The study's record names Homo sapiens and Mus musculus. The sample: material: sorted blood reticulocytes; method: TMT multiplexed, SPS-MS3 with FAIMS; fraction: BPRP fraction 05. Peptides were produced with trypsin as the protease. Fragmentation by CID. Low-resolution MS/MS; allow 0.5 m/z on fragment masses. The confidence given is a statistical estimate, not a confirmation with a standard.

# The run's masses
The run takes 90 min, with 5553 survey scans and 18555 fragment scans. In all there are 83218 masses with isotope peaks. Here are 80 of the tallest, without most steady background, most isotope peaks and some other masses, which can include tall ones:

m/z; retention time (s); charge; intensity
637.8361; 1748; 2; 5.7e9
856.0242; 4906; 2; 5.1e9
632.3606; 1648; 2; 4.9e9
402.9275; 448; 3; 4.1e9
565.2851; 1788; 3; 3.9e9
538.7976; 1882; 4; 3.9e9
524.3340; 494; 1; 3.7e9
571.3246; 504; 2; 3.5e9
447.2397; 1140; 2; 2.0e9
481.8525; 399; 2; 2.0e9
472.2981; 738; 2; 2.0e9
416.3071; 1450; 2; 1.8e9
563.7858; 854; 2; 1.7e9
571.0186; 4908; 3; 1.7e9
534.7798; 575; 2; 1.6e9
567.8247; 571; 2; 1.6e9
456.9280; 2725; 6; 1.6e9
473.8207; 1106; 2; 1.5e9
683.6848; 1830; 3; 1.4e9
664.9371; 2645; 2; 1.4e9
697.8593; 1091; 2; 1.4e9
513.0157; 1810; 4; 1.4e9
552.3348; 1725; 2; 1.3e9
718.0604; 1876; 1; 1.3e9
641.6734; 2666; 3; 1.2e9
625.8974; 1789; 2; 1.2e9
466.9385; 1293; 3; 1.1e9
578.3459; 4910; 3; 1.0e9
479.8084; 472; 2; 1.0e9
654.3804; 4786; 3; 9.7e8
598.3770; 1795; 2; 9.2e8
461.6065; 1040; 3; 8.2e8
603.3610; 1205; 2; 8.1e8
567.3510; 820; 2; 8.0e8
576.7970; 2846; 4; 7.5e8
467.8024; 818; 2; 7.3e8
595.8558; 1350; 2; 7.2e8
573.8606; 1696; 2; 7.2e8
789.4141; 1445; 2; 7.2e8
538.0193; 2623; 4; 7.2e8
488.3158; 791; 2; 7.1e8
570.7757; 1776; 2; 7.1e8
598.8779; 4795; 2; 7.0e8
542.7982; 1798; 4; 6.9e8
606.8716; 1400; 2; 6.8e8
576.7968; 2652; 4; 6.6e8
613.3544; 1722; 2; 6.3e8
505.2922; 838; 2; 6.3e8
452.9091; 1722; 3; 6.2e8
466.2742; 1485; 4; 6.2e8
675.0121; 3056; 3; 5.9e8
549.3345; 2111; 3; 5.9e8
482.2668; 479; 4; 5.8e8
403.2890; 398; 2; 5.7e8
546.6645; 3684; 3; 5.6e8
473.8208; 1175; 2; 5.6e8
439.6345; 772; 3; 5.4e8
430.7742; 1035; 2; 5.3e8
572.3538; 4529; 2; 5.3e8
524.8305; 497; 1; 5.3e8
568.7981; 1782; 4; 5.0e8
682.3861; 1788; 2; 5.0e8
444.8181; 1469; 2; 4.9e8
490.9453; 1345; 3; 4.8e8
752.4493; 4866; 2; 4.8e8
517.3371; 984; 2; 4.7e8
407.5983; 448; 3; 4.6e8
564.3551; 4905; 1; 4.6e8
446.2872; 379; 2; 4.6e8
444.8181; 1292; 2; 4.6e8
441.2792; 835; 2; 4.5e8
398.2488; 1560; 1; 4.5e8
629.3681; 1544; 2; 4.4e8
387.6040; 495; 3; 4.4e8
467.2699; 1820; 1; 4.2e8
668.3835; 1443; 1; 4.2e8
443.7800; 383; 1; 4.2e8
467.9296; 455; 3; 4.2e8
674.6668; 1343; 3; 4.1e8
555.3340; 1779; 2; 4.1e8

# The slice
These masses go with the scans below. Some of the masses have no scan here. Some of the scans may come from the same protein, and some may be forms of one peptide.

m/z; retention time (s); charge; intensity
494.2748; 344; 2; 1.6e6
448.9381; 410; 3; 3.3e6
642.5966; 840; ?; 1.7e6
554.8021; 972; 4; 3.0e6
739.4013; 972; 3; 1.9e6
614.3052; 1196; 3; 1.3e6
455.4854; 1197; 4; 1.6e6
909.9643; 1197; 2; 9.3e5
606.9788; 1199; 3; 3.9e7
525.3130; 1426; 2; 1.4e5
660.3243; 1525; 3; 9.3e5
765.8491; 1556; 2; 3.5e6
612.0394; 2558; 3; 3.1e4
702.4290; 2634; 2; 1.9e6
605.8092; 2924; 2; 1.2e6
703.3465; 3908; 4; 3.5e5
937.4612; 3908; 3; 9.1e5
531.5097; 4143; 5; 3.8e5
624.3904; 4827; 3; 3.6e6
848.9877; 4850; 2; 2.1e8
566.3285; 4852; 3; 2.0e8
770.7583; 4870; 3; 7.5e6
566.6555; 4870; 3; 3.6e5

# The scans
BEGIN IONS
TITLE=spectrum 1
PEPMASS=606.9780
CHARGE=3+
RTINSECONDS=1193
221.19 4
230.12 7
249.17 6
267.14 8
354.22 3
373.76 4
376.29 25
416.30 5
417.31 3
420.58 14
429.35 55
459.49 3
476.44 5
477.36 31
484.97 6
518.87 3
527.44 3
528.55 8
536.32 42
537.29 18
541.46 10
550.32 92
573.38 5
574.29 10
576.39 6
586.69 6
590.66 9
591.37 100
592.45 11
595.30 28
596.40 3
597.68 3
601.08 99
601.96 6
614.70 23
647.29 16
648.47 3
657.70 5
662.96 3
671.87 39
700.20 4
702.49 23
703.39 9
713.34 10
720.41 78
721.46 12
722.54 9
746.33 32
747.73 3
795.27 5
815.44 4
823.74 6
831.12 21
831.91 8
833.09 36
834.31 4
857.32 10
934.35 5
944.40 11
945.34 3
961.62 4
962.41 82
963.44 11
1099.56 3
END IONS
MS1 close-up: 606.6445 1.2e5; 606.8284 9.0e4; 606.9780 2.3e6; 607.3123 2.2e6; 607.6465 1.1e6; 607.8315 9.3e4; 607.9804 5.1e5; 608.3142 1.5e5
Best candidate: [TMT6plex]-WC[Carbamidomethyl]AVSEHENTK[TMT6plex], secure
From: Serotransferrin (Tf, Q921I1)
Fragment matches: 591.37: y3; 601.08: prec-H2O³⁺; 550.32: b7²⁺; 962.41: b6; 720.41: y4; 429.35: y5²⁺; 671.87: b9²⁺; 746.33: b4; 477.36: y2; 376.29: y1; 614.70: b8²⁺; 702.49: y10²⁺; 647.29: b3; 721.46: y4 isotope; 944.40: b6-H2O; 592.45: y3 isotope; 963.44: b6 isotope; 541.46: b7-H2O²⁺; 713.34: b10-H2O²⁺; 857.32: y5; 574.29: y3-NH3; 576.39: b2; 573.38: y3-H2O; 416.30: b1; 815.44: b5-H2O; 1099.56: b7; 648.47: b3 isotope; 945.34: b6-H2O isotope

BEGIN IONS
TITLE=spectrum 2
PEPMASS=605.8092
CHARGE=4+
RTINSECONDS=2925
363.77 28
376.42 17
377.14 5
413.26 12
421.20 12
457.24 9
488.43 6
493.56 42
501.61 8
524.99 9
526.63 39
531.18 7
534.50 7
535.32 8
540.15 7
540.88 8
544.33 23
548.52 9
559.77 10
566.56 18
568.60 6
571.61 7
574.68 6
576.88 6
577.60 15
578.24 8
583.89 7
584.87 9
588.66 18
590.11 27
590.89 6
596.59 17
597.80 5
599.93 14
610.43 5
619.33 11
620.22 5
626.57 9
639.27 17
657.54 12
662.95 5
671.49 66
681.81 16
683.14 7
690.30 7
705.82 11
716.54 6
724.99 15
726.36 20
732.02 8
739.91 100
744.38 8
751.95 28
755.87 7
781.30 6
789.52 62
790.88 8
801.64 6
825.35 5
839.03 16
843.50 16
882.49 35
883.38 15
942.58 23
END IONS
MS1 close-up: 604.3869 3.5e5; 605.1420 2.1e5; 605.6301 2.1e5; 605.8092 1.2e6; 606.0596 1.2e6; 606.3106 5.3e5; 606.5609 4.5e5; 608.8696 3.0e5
Best candidate: [TMT6plex]-AGVSISVVHGNLSEEAANQMR plus a sodium ion in place of a proton (+21.982 Da), site not determined, probable
From: Oxygen-dependent coproporphyrinogen-III oxidase, mitochondrial (Cpox, P36552)
Fragment matches: 739.91: y13²⁺; 671.49: y12²⁺; 789.52: y14²⁺; 493.56: y13³⁺; 526.63: y14³⁺; 882.49: y16²⁺; 544.33: b4; 942.58: b8; 726.36: b6-H2O or b13²⁺; 839.03: y15²⁺; 843.50: b7; 657.54: b5; 421.20: y7²⁺; 619.33: y5; 559.77: y15³⁺ or b10-H2O²⁺; 457.24: b3; 744.38: b6; 690.30: y6; 620.22: y5 isotope

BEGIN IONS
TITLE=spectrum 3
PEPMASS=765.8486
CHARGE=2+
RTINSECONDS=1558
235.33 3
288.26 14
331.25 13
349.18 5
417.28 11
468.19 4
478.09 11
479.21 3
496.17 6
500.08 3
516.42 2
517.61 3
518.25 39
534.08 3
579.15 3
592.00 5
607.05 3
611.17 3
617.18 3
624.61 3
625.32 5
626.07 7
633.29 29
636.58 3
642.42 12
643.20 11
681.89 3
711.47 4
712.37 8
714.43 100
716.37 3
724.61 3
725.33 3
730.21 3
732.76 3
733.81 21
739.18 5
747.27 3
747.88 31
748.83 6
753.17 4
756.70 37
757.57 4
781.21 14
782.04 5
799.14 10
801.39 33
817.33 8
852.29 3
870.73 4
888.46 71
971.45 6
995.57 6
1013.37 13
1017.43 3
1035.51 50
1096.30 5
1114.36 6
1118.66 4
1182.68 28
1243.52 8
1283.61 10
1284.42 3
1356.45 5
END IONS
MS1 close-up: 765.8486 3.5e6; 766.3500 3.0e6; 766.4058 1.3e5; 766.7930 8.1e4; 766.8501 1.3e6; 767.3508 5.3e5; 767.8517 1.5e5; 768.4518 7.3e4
Best candidate: C[Carbamidomethyl]STFM[Oxidation]SSPVTELR, secure
From: Oxygen-dependent coproporphyrinogen-III oxidase, mitochondrial (Cpox, P36552)
Fragment matches: 714.43: y6; 888.46: y8; 1035.51: y9; 518.25: y4; 756.70: prec-H2O²⁺; 801.39: y7; 633.29: y11-H2O²⁺; 1182.68: y10; 288.26: y2; 1013.37: b9; 642.42: y11²⁺; 417.28: y3; 643.20: b5; 478.09: b4-H2O; 799.14: b7-H2O; 1283.61: y11; 712.37: b6-H2O; 817.33: b7; 1243.52: b11; 1114.36: b10; 496.17: b4; 1356.45: b12; 349.18: b3; 625.32: b5-H2O; 468.19: a4; 730.21: b6; 1017.43: y9-H2O; 479.21: b4-H2O isotope; 1284.42: y11 isotope

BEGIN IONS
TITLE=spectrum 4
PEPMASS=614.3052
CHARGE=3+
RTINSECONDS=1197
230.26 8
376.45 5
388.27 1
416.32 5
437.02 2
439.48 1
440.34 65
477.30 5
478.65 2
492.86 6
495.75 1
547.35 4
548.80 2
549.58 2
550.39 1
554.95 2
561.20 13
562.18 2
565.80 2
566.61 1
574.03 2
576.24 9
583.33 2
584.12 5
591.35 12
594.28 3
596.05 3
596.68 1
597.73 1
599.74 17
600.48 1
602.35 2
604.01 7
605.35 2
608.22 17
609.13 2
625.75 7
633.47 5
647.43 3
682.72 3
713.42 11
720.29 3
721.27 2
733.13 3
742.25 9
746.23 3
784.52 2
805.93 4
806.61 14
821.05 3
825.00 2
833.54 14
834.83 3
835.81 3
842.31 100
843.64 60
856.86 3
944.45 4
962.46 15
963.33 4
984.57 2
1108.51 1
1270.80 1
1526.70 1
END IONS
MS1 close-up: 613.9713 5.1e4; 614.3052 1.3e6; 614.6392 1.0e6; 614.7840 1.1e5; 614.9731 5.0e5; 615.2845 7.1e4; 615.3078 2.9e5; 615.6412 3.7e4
Compared with scan 1, this peptide measures about 21.98 Da heavier. The peaks in common include that scan's b1, b2, b3, b4, b6, y1, y2 and y3. Moved by the same mass, divided by the ion's charge: that scan's b8²⁺ to 625.75, b9²⁺ to 682.72, y4 to 742.25, y5²⁺ to 440.34, y10²⁺ to 713.42.
Best candidate: [TMT6plex]-WC[Carbamidomethyl]AVSEHENTK[TMT6plex] plus a sodium ion in place of a proton (+21.982 Da), site not determined, probable
From: Serotransferrin (Tf, Q921I1)
Fragment matches: 440.34: y5²⁺; 608.22: prec-H2O³⁺; 962.46: b6; 833.54: b5; 591.35: y3; 713.42: y10²⁺; 742.25: y4; 576.24: b2; 625.75: b8²⁺; 416.32: b1; 633.47: y9²⁺; 477.30: y2; 376.45: y1; 944.45: b6-H2O; 963.33: b6 isotope; 647.43: b3; 746.23: b4; 682.72: b9²⁺

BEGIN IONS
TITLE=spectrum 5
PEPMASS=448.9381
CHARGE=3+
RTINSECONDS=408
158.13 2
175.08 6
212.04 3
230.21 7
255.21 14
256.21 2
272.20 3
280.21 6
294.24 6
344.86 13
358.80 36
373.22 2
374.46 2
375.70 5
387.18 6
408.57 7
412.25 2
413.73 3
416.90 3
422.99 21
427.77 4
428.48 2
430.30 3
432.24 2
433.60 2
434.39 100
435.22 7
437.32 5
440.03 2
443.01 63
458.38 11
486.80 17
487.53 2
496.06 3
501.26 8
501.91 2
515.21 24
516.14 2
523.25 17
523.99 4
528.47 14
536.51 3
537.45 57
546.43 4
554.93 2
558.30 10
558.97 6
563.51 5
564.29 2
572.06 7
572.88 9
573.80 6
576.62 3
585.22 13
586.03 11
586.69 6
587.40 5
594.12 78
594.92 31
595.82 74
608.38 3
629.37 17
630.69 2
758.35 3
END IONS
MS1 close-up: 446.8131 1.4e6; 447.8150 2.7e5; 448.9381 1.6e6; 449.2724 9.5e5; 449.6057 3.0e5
Best candidate: [TMT6plex]-K[TMT6plex]EGAAGTPR, secure
From: Adaptin ear-binding coat-associated protein 2 (Necap2, Q9D1J1)
Fragment matches: 443.01: prec-H2O³⁺; 537.45: b7²⁺; 358.80: b2²⁺; 422.99: b4²⁺; 629.37: y7; 486.80: b6²⁺; 528.47: b7-H2O²⁺; 255.21: y2-NH3; 458.38: b5²⁺; 501.26: y5; 175.08: y1; 587.40: b1; 430.30: y4; 758.35: y8; 272.20: y2

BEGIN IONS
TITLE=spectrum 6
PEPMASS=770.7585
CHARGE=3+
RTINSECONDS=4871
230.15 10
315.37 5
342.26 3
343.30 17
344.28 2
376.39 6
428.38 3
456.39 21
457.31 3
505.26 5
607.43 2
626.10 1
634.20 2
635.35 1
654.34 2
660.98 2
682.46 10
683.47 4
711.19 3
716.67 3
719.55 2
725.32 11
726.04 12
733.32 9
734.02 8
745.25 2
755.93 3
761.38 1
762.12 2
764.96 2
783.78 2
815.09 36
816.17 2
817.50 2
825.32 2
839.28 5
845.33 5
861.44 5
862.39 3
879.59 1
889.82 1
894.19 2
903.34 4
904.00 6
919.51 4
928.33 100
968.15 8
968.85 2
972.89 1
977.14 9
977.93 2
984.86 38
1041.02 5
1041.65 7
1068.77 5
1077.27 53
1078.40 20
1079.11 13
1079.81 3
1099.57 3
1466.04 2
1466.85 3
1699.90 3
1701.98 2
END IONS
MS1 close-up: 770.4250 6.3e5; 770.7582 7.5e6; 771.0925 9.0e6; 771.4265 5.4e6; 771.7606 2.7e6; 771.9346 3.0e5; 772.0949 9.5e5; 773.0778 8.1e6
Best candidate: [TMT6plex]-LLPEYPGVLSEVQEEK[TMT6plex] and a sodium ion in place of a proton (+21.982 Da), position not fixed by the fragments, probable
From: Dihydrofolate reductase (Dhfr, P00375)
Fragment matches: 928.33: y14²⁺; 984.86: y15²⁺; 815.09: y12²⁺; 456.39: b2; 343.30: b1; 725.32: b11²⁺; 682.46: b4; 733.32: y11²⁺; 968.15: b15²⁺; 376.39: y1; 861.44: y5; 505.26: y2; 315.37: a1; 839.28: b13²⁺; 683.47: b4 isotope; 1099.57: y7; 428.38: a2; 457.31: b2 isotope; 862.39: y5 isotope; 817.50: a5

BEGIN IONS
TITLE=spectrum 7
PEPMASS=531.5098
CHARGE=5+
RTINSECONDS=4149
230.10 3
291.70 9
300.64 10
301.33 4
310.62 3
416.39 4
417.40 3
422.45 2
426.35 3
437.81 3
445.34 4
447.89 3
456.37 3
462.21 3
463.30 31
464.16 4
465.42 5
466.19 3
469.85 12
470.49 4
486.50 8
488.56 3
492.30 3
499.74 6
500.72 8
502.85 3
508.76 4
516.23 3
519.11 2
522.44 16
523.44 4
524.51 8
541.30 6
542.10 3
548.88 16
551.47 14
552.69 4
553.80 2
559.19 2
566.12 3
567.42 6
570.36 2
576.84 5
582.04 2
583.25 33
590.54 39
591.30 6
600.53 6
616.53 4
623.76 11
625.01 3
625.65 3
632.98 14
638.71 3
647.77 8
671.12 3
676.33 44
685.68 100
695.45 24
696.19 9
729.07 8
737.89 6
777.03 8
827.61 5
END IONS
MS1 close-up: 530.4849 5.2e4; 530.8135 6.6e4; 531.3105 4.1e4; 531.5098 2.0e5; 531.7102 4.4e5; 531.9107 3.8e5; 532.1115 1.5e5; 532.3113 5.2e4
Best candidate: no reliable match

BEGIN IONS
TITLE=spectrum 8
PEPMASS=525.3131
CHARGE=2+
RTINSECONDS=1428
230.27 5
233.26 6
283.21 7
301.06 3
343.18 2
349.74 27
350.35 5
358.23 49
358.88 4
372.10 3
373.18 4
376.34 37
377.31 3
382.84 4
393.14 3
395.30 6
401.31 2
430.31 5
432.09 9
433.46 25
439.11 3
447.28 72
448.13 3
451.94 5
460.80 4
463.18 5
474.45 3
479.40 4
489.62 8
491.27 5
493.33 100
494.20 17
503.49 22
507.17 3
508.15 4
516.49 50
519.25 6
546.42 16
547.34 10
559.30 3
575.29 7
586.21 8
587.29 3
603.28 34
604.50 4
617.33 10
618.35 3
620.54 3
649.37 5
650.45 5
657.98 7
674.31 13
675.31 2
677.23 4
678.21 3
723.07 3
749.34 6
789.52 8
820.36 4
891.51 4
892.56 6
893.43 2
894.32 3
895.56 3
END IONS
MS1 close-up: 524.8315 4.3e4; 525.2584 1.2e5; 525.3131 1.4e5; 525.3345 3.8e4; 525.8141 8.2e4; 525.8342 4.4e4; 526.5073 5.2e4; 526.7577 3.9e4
Best candidate: [Acetyl]-YIGQVAK[TMT6plex], probable
From: Sphingosine-1-phosphate phosphatase 2 (Sgpp2, Q810K3) (or a close relative)
Fragment matches: 447.28: y2; 516.49: prec-H2O²⁺; 358.23: y1-H2O or b3-H2O; 376.34: y1; 603.28: b5; 546.42: y3; 674.31: b6 or y4; 586.21: b5-NH3; 430.31: y2-NH3; 377.31: y1 isotope; 587.29: b5-NH3 isotope; 301.06: b2-H2O; 448.13: y2 isotope

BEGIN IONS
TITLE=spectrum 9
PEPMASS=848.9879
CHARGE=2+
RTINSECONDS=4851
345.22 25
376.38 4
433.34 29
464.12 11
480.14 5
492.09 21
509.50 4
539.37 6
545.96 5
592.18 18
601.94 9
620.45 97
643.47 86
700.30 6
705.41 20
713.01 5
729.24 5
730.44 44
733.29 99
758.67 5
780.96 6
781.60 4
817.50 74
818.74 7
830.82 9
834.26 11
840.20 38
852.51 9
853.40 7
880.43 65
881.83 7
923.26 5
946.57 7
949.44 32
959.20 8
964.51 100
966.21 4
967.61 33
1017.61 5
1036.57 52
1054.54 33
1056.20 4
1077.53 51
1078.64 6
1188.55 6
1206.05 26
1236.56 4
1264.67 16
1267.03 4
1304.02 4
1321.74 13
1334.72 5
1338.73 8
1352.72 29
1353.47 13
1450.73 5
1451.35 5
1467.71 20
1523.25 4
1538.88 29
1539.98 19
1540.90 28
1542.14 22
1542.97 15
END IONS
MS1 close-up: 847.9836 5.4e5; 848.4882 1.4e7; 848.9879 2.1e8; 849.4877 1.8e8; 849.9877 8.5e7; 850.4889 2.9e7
Best candidate: [TMT6plex]-DFQLFSSPLGK[TMT6plex], secure
From: Serotransferrin (Tf, Q921I1)
Fragment matches: 964.51: y7; 733.29: b4; 620.45: b3; 643.47: y4; 817.50: y6; 880.43: b5; 1036.57: b7-H2O; 1077.53: y8; 730.44: y5; 840.20: prec-H2O²⁺; 1054.54: b7; 967.61: b6; 949.44: b6-H2O; 433.34: y2; 1352.72: y10; 345.22: b1; 492.09: b2; 705.41: a4; 592.18: a3; 1264.67: b9; 1321.74: b10; 464.12: a2; 852.51: a5; 946.57: y7-H2O; 539.37: y8²⁺; 1188.55: y9-NH3; 1078.64: y8 isotope; 1334.72: y10-H2O; 376.38: y1

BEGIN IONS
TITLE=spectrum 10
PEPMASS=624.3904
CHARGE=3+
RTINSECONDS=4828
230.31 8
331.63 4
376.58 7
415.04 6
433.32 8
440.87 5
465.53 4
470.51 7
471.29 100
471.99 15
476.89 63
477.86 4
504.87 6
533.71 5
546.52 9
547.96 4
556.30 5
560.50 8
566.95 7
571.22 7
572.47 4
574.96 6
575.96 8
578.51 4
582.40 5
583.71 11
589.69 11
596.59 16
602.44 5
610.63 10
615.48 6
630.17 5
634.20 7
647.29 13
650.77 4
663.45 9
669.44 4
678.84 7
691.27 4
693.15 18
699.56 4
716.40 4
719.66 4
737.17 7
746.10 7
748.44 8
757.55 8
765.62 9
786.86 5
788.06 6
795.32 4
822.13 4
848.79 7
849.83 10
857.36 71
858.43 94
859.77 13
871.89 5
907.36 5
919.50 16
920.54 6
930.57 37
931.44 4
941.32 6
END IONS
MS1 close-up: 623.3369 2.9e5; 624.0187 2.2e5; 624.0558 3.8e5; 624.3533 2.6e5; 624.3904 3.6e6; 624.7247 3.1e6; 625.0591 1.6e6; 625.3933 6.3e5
Best candidate: unidentified

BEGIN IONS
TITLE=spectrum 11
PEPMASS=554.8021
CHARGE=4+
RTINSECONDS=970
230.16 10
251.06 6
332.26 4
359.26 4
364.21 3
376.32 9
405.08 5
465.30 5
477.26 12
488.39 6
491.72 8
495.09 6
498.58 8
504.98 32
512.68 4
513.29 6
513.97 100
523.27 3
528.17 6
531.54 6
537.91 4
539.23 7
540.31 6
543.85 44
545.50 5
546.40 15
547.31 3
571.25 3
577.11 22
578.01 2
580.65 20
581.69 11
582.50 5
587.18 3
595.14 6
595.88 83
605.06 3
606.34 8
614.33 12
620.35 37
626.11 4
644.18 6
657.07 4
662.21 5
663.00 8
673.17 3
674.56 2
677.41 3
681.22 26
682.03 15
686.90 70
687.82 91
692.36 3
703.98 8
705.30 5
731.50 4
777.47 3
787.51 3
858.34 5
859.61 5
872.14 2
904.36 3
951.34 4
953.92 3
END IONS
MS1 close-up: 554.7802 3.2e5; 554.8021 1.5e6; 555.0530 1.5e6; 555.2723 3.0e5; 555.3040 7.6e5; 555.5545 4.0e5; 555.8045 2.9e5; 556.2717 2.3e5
Best candidate: [TMT6plex]-EESEK[TMT6plex]EPTTVETK[TMT6plex] plus a sodium ion in place of a proton (+21.982 Da), site not determined, probable
From: E3 ubiquitin-protein ligase makorin-1 (Mkrn1, Q9QXP6)
Fragment matches: 513.97: y7²⁺; 595.88: b6²⁺; 620.35: y12³⁺; 504.98: y9³⁺ or y7-H2O²⁺; 577.11: y11³⁺; 477.26: y2; 376.32: y1; 465.30: y6²⁺

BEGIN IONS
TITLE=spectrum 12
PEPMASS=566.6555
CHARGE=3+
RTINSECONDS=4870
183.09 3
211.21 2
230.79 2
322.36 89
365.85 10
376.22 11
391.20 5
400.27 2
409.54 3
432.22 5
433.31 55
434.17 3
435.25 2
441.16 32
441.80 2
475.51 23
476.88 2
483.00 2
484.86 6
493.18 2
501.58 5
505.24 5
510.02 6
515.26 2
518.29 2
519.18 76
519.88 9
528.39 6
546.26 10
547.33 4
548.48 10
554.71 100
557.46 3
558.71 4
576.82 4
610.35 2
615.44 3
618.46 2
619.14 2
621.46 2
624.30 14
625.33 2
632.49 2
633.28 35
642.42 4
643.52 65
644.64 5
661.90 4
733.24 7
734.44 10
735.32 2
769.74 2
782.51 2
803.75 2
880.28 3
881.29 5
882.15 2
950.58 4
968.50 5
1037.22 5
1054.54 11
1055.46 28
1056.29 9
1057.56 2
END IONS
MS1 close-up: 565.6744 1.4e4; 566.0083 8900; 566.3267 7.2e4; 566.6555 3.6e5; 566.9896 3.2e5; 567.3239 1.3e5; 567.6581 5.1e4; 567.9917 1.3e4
Relative to scan 9, this peptide measures about 0.98 Da heavier. Recurring here: scan 9's y1, y2 and y4.
Best candidate: [TMT6plex]-DFQ[Deamidated]LFSSPLGK[TMT6plex], favoured
From: Serotransferrin (Tf, Q921I1), if the peptide is right
Fragment matches: 322.36: y4²⁺; 519.18: b7-H2O²⁺; 643.52: y4; 433.31: y2; 633.28: b9²⁺; 441.16: b5²⁺; 1055.46: b7; 624.30: b9-H2O²⁺; 376.22: y1; 365.85: y5²⁺; 734.44: b4; 546.26: y3; 1056.29: b7 isotope; 484.86: b6²⁺; 968.50: b6; 881.29: b5; 644.64: y4 isotope; 547.33: y3 isotope; 661.90: b10²⁺; 576.82: b8²⁺; 434.17: y2 isotope; 621.46: b3; 735.32: b4 isotope; 882.15: b5 isotope

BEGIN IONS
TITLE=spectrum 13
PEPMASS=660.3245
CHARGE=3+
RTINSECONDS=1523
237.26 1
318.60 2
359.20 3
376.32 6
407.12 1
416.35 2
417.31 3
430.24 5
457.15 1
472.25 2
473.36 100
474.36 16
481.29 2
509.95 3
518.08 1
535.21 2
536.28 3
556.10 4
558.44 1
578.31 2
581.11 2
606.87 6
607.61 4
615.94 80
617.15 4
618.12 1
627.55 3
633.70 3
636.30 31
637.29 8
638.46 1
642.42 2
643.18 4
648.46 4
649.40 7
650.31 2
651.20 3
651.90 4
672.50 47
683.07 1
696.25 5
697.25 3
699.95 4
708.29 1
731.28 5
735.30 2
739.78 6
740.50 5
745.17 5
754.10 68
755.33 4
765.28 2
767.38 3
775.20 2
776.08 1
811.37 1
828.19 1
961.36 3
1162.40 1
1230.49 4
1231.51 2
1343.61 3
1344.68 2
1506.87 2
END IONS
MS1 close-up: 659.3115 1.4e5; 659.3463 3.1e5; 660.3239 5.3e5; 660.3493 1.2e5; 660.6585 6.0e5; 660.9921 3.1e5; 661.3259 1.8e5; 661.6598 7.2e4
Best candidate: [TMT6plex]-EAC[Trioxidation]DQHGPDIYPK[TMT6plex], favoured / [TMT6plex]-EAC[Trioxidation]DQHGPDLYPK[TMT6plex], outside chance
Mass alone cannot separate the I and L versions.
From: Oxygen-dependent coproporphyrinogen-III oxidase, mitochondrial (Cpox, P36552)
Fragment matches for the first candidate: 473.36: y2; 615.94: b9²⁺; 754.10: b11²⁺; 672.50: b10²⁺; 636.30: y3; 474.36: y2 isotope; 637.29: y3 isotope; 606.87: b9-H2O²⁺; 376.32: y1; 430.24: b2; 696.25: b4; 699.95: y10²⁺; 1230.49: b9; 1343.61: b10; 961.36: b6; 642.42: y9²⁺; 1231.51: b9 isotope; 1344.68: b10 isotope

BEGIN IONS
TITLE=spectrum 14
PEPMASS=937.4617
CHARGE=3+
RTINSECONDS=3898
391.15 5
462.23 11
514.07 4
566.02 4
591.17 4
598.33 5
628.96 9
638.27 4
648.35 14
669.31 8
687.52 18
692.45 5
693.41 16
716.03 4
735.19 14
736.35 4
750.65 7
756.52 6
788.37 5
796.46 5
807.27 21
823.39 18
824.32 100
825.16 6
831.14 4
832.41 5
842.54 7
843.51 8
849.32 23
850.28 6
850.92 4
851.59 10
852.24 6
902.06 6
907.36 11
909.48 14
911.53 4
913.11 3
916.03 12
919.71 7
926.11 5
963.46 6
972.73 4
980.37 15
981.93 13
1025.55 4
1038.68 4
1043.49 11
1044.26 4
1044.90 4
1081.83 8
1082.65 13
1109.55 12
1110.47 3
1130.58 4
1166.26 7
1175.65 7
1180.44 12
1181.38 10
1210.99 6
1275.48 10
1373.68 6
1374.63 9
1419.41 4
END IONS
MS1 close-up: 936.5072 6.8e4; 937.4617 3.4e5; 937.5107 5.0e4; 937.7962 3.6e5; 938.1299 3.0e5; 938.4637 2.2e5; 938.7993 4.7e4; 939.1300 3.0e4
Best candidate: [TMT6plex]-PSLAASSSLSSGVGSLAEMNSGEAESR, secure
From: E3 ubiquitin-protein ligase makorin-1 (Mkrn1, Q9QXP6)
Fragment matches: 849.32: y8; 687.52: b13²⁺; 980.37: y9; 648.35: y6; 735.19: y7; 981.93: b19²⁺; 916.03: b18²⁺; 1180.44: y11; 1109.55: y10; 1043.49: b9; 462.23: y4; 851.59: b17²⁺; 1181.38: y11 isotope; 1275.48: y12-H2O or b25²⁺; 843.51: b7; 669.31: b5; 842.54: b17-H2O²⁺; 1373.68: b13; 756.52: b6; 850.28: y8 isotope; 598.33: b4; 391.15: y3; 591.17: y5; 716.03: b14²⁺; 1130.58: b10; 1038.68: b20²⁺; 1025.55: b9-H2O; 736.35: y7 isotope

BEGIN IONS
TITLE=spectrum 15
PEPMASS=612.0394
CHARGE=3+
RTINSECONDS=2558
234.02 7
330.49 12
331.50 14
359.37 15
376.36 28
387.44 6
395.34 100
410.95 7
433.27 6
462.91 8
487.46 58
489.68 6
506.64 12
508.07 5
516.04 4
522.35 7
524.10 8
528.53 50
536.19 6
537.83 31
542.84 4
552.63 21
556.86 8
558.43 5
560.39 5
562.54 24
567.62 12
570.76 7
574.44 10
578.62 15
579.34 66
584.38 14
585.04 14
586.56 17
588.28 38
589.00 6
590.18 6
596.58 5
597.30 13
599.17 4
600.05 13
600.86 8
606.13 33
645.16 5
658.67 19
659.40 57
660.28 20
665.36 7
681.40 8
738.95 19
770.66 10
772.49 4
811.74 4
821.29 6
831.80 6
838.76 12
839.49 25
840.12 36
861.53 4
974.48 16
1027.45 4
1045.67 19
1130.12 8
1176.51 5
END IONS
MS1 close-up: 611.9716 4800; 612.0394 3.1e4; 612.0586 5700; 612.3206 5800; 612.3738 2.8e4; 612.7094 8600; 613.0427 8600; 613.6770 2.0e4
Best candidate: [TMT6plex]-K[TMT6plex]SDALTTPWK[TMT6plex], secure
From: Tyrosine-protein kinase JAK1 (Jak1, P52332)
Fragment matches: 395.34: b3²⁺; 579.34: b7-H2O²⁺; 487.46: b5²⁺; 659.40: y3; 588.28: b7²⁺; 606.13: prec-H2O³⁺; 537.83: b6²⁺; 376.36: y1; 562.54: y2; 660.28: y3 isotope; 1045.67: y7; 974.48: y6; 359.37: y1-NH3; 330.49: y3²⁺; 861.53: y5; 772.49: b3-NH3

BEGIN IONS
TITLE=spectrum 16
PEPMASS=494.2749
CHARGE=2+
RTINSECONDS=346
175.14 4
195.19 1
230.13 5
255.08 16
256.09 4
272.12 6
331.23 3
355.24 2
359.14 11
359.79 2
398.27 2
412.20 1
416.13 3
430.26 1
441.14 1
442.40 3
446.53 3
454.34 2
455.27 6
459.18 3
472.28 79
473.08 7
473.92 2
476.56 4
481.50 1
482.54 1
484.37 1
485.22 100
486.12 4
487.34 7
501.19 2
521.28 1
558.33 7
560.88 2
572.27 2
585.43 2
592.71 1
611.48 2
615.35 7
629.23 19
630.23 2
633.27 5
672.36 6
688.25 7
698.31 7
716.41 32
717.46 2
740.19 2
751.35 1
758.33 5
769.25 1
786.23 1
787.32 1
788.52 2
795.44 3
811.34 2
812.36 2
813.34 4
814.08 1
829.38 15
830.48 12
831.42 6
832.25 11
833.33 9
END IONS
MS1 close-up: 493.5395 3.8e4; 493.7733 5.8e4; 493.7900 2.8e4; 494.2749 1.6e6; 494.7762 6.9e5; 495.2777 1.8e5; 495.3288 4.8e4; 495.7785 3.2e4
Relative to scan 5, the neutral mass is about 357.26 Da lighter. Shared peaks include scan 5's y1, y2 and y7.
Best candidate: [TMT6plex]-EGAAGTPR, secure
From: Adaptin ear-binding coat-associated protein 2 (Necap2, Q9D1J1) (or a close relative)
Fragment matches: 485.22: prec-H2O²⁺; 716.41: b6; 629.23: y7; 255.08: y2-NH3; 359.14: b1; 615.35: b5; 487.34: b3; 558.33: b4; 698.31: b6-H2O; 272.12: y2; 175.14: y1; 795.44: b7-H2O; 331.23: a1; 630.23: y7 isotope; 717.46: b6 isotope

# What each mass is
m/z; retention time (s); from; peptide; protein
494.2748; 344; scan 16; [TMT6plex]-EGAAGTPR; Necap2 (or a close relative)
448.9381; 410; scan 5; [TMT6plex]-K[TMT6plex]EGAAGTPR; Necap2
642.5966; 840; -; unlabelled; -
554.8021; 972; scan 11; [TMT6plex]-EESEK[TMT6plex]EPTTVETK[TMT6plex], carrying a sodium ion in place of a proton (+21.982 Da) at an undetermined site; Mkrn1
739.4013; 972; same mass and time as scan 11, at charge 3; [TMT6plex]-EESEK[TMT6plex]EPTTVETK[TMT6plex] and a sodium ion in place of a proton (+21.982 Da), position not fixed by the fragments; Mkrn1
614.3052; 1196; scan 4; [TMT6plex]-WC[Carbamidomethyl]AVSEHENTK[TMT6plex] with a sodium ion in place of a proton (+21.982 Da) (unlocalised); Tf
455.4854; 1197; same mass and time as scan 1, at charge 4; [TMT6plex]-WC[Carbamidomethyl]AVSEHENTK[TMT6plex]; Tf
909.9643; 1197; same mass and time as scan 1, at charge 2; [TMT6plex]-WC[Carbamidomethyl]AVSEHENTK[TMT6plex]; Tf
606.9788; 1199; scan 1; [TMT6plex]-WC[Carbamidomethyl]AVSEHENTK[TMT6plex]; Tf
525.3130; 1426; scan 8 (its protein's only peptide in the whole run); [Acetyl]-YIGQVAK[TMT6plex]; Sgpp2 (or a close relative) (rests on one peptide)
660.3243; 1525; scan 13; [TMT6plex]-EAC[Trioxidation]DQHGPDIYPK[TMT6plex] (I or L uncertain); Cpox
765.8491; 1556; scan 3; C[Carbamidomethyl]STFM[Oxidation]SSPVTELR; Cpox
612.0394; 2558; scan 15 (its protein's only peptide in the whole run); [TMT6plex]-K[TMT6plex]SDALTTPWK[TMT6plex]; Jak1 (rests on one peptide)
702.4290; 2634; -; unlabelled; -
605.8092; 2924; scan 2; [TMT6plex]-AGVSISVVHGNLSEEAANQMR with a sodium ion in place of a proton (+21.982 Da) (unlocalised); Cpox
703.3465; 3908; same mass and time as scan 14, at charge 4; [TMT6plex]-PSLAASSSLSSGVGSLAEMNSGEAESR; Mkrn1
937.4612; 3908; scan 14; [TMT6plex]-PSLAASSSLSSGVGSLAEMNSGEAESR; Mkrn1
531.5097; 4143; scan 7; unlabelled; -
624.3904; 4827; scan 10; unlabelled; -
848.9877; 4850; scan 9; [TMT6plex]-DFQLFSSPLGK[TMT6plex]; Tf
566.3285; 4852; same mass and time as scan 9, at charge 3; [TMT6plex]-DFQLFSSPLGK[TMT6plex]; Tf
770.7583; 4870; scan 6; [TMT6plex]-LLPEYPGVLSEVQEEK[TMT6plex], carrying a sodium ion in place of a proton (+21.982 Da) at an undetermined site; Dhfr
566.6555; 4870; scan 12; [TMT6plex]-DFQ[Deamidated]LFSSPLGK[TMT6plex] (uncertain); Tf, if the peptide is right

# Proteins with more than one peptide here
- Scans 1, 4 and 9: 2 peptides of Serotransferrin (Tf, Q921I1). These scans cover residues 27-37 and 300-310 of its 697 residues. Scan 12 may belong here too.
- Scans 2, 3 and 13: 3 peptides of Oxygen-dependent coproporphyrinogen-III oxidase, mitochondrial (Cpox, P36552). These scans cover residues 116-128, 192-212 and 291-303 of its 443 residues.
- Scans 5 and 16: 2 peptides of Adaptin ear-binding coat-associated protein 2 (Necap2, Q9D1J1). These scans cover residues 168-176 of its 266 residues. 1 of the peptides could also come from a close relative.
- Scans 11 and 14: 2 peptides of E3 ubiquitin-protein ligase makorin-1 (Mkrn1, Q9QXP6). These scans cover residues 126-152 and 198-210 of its 481 residues.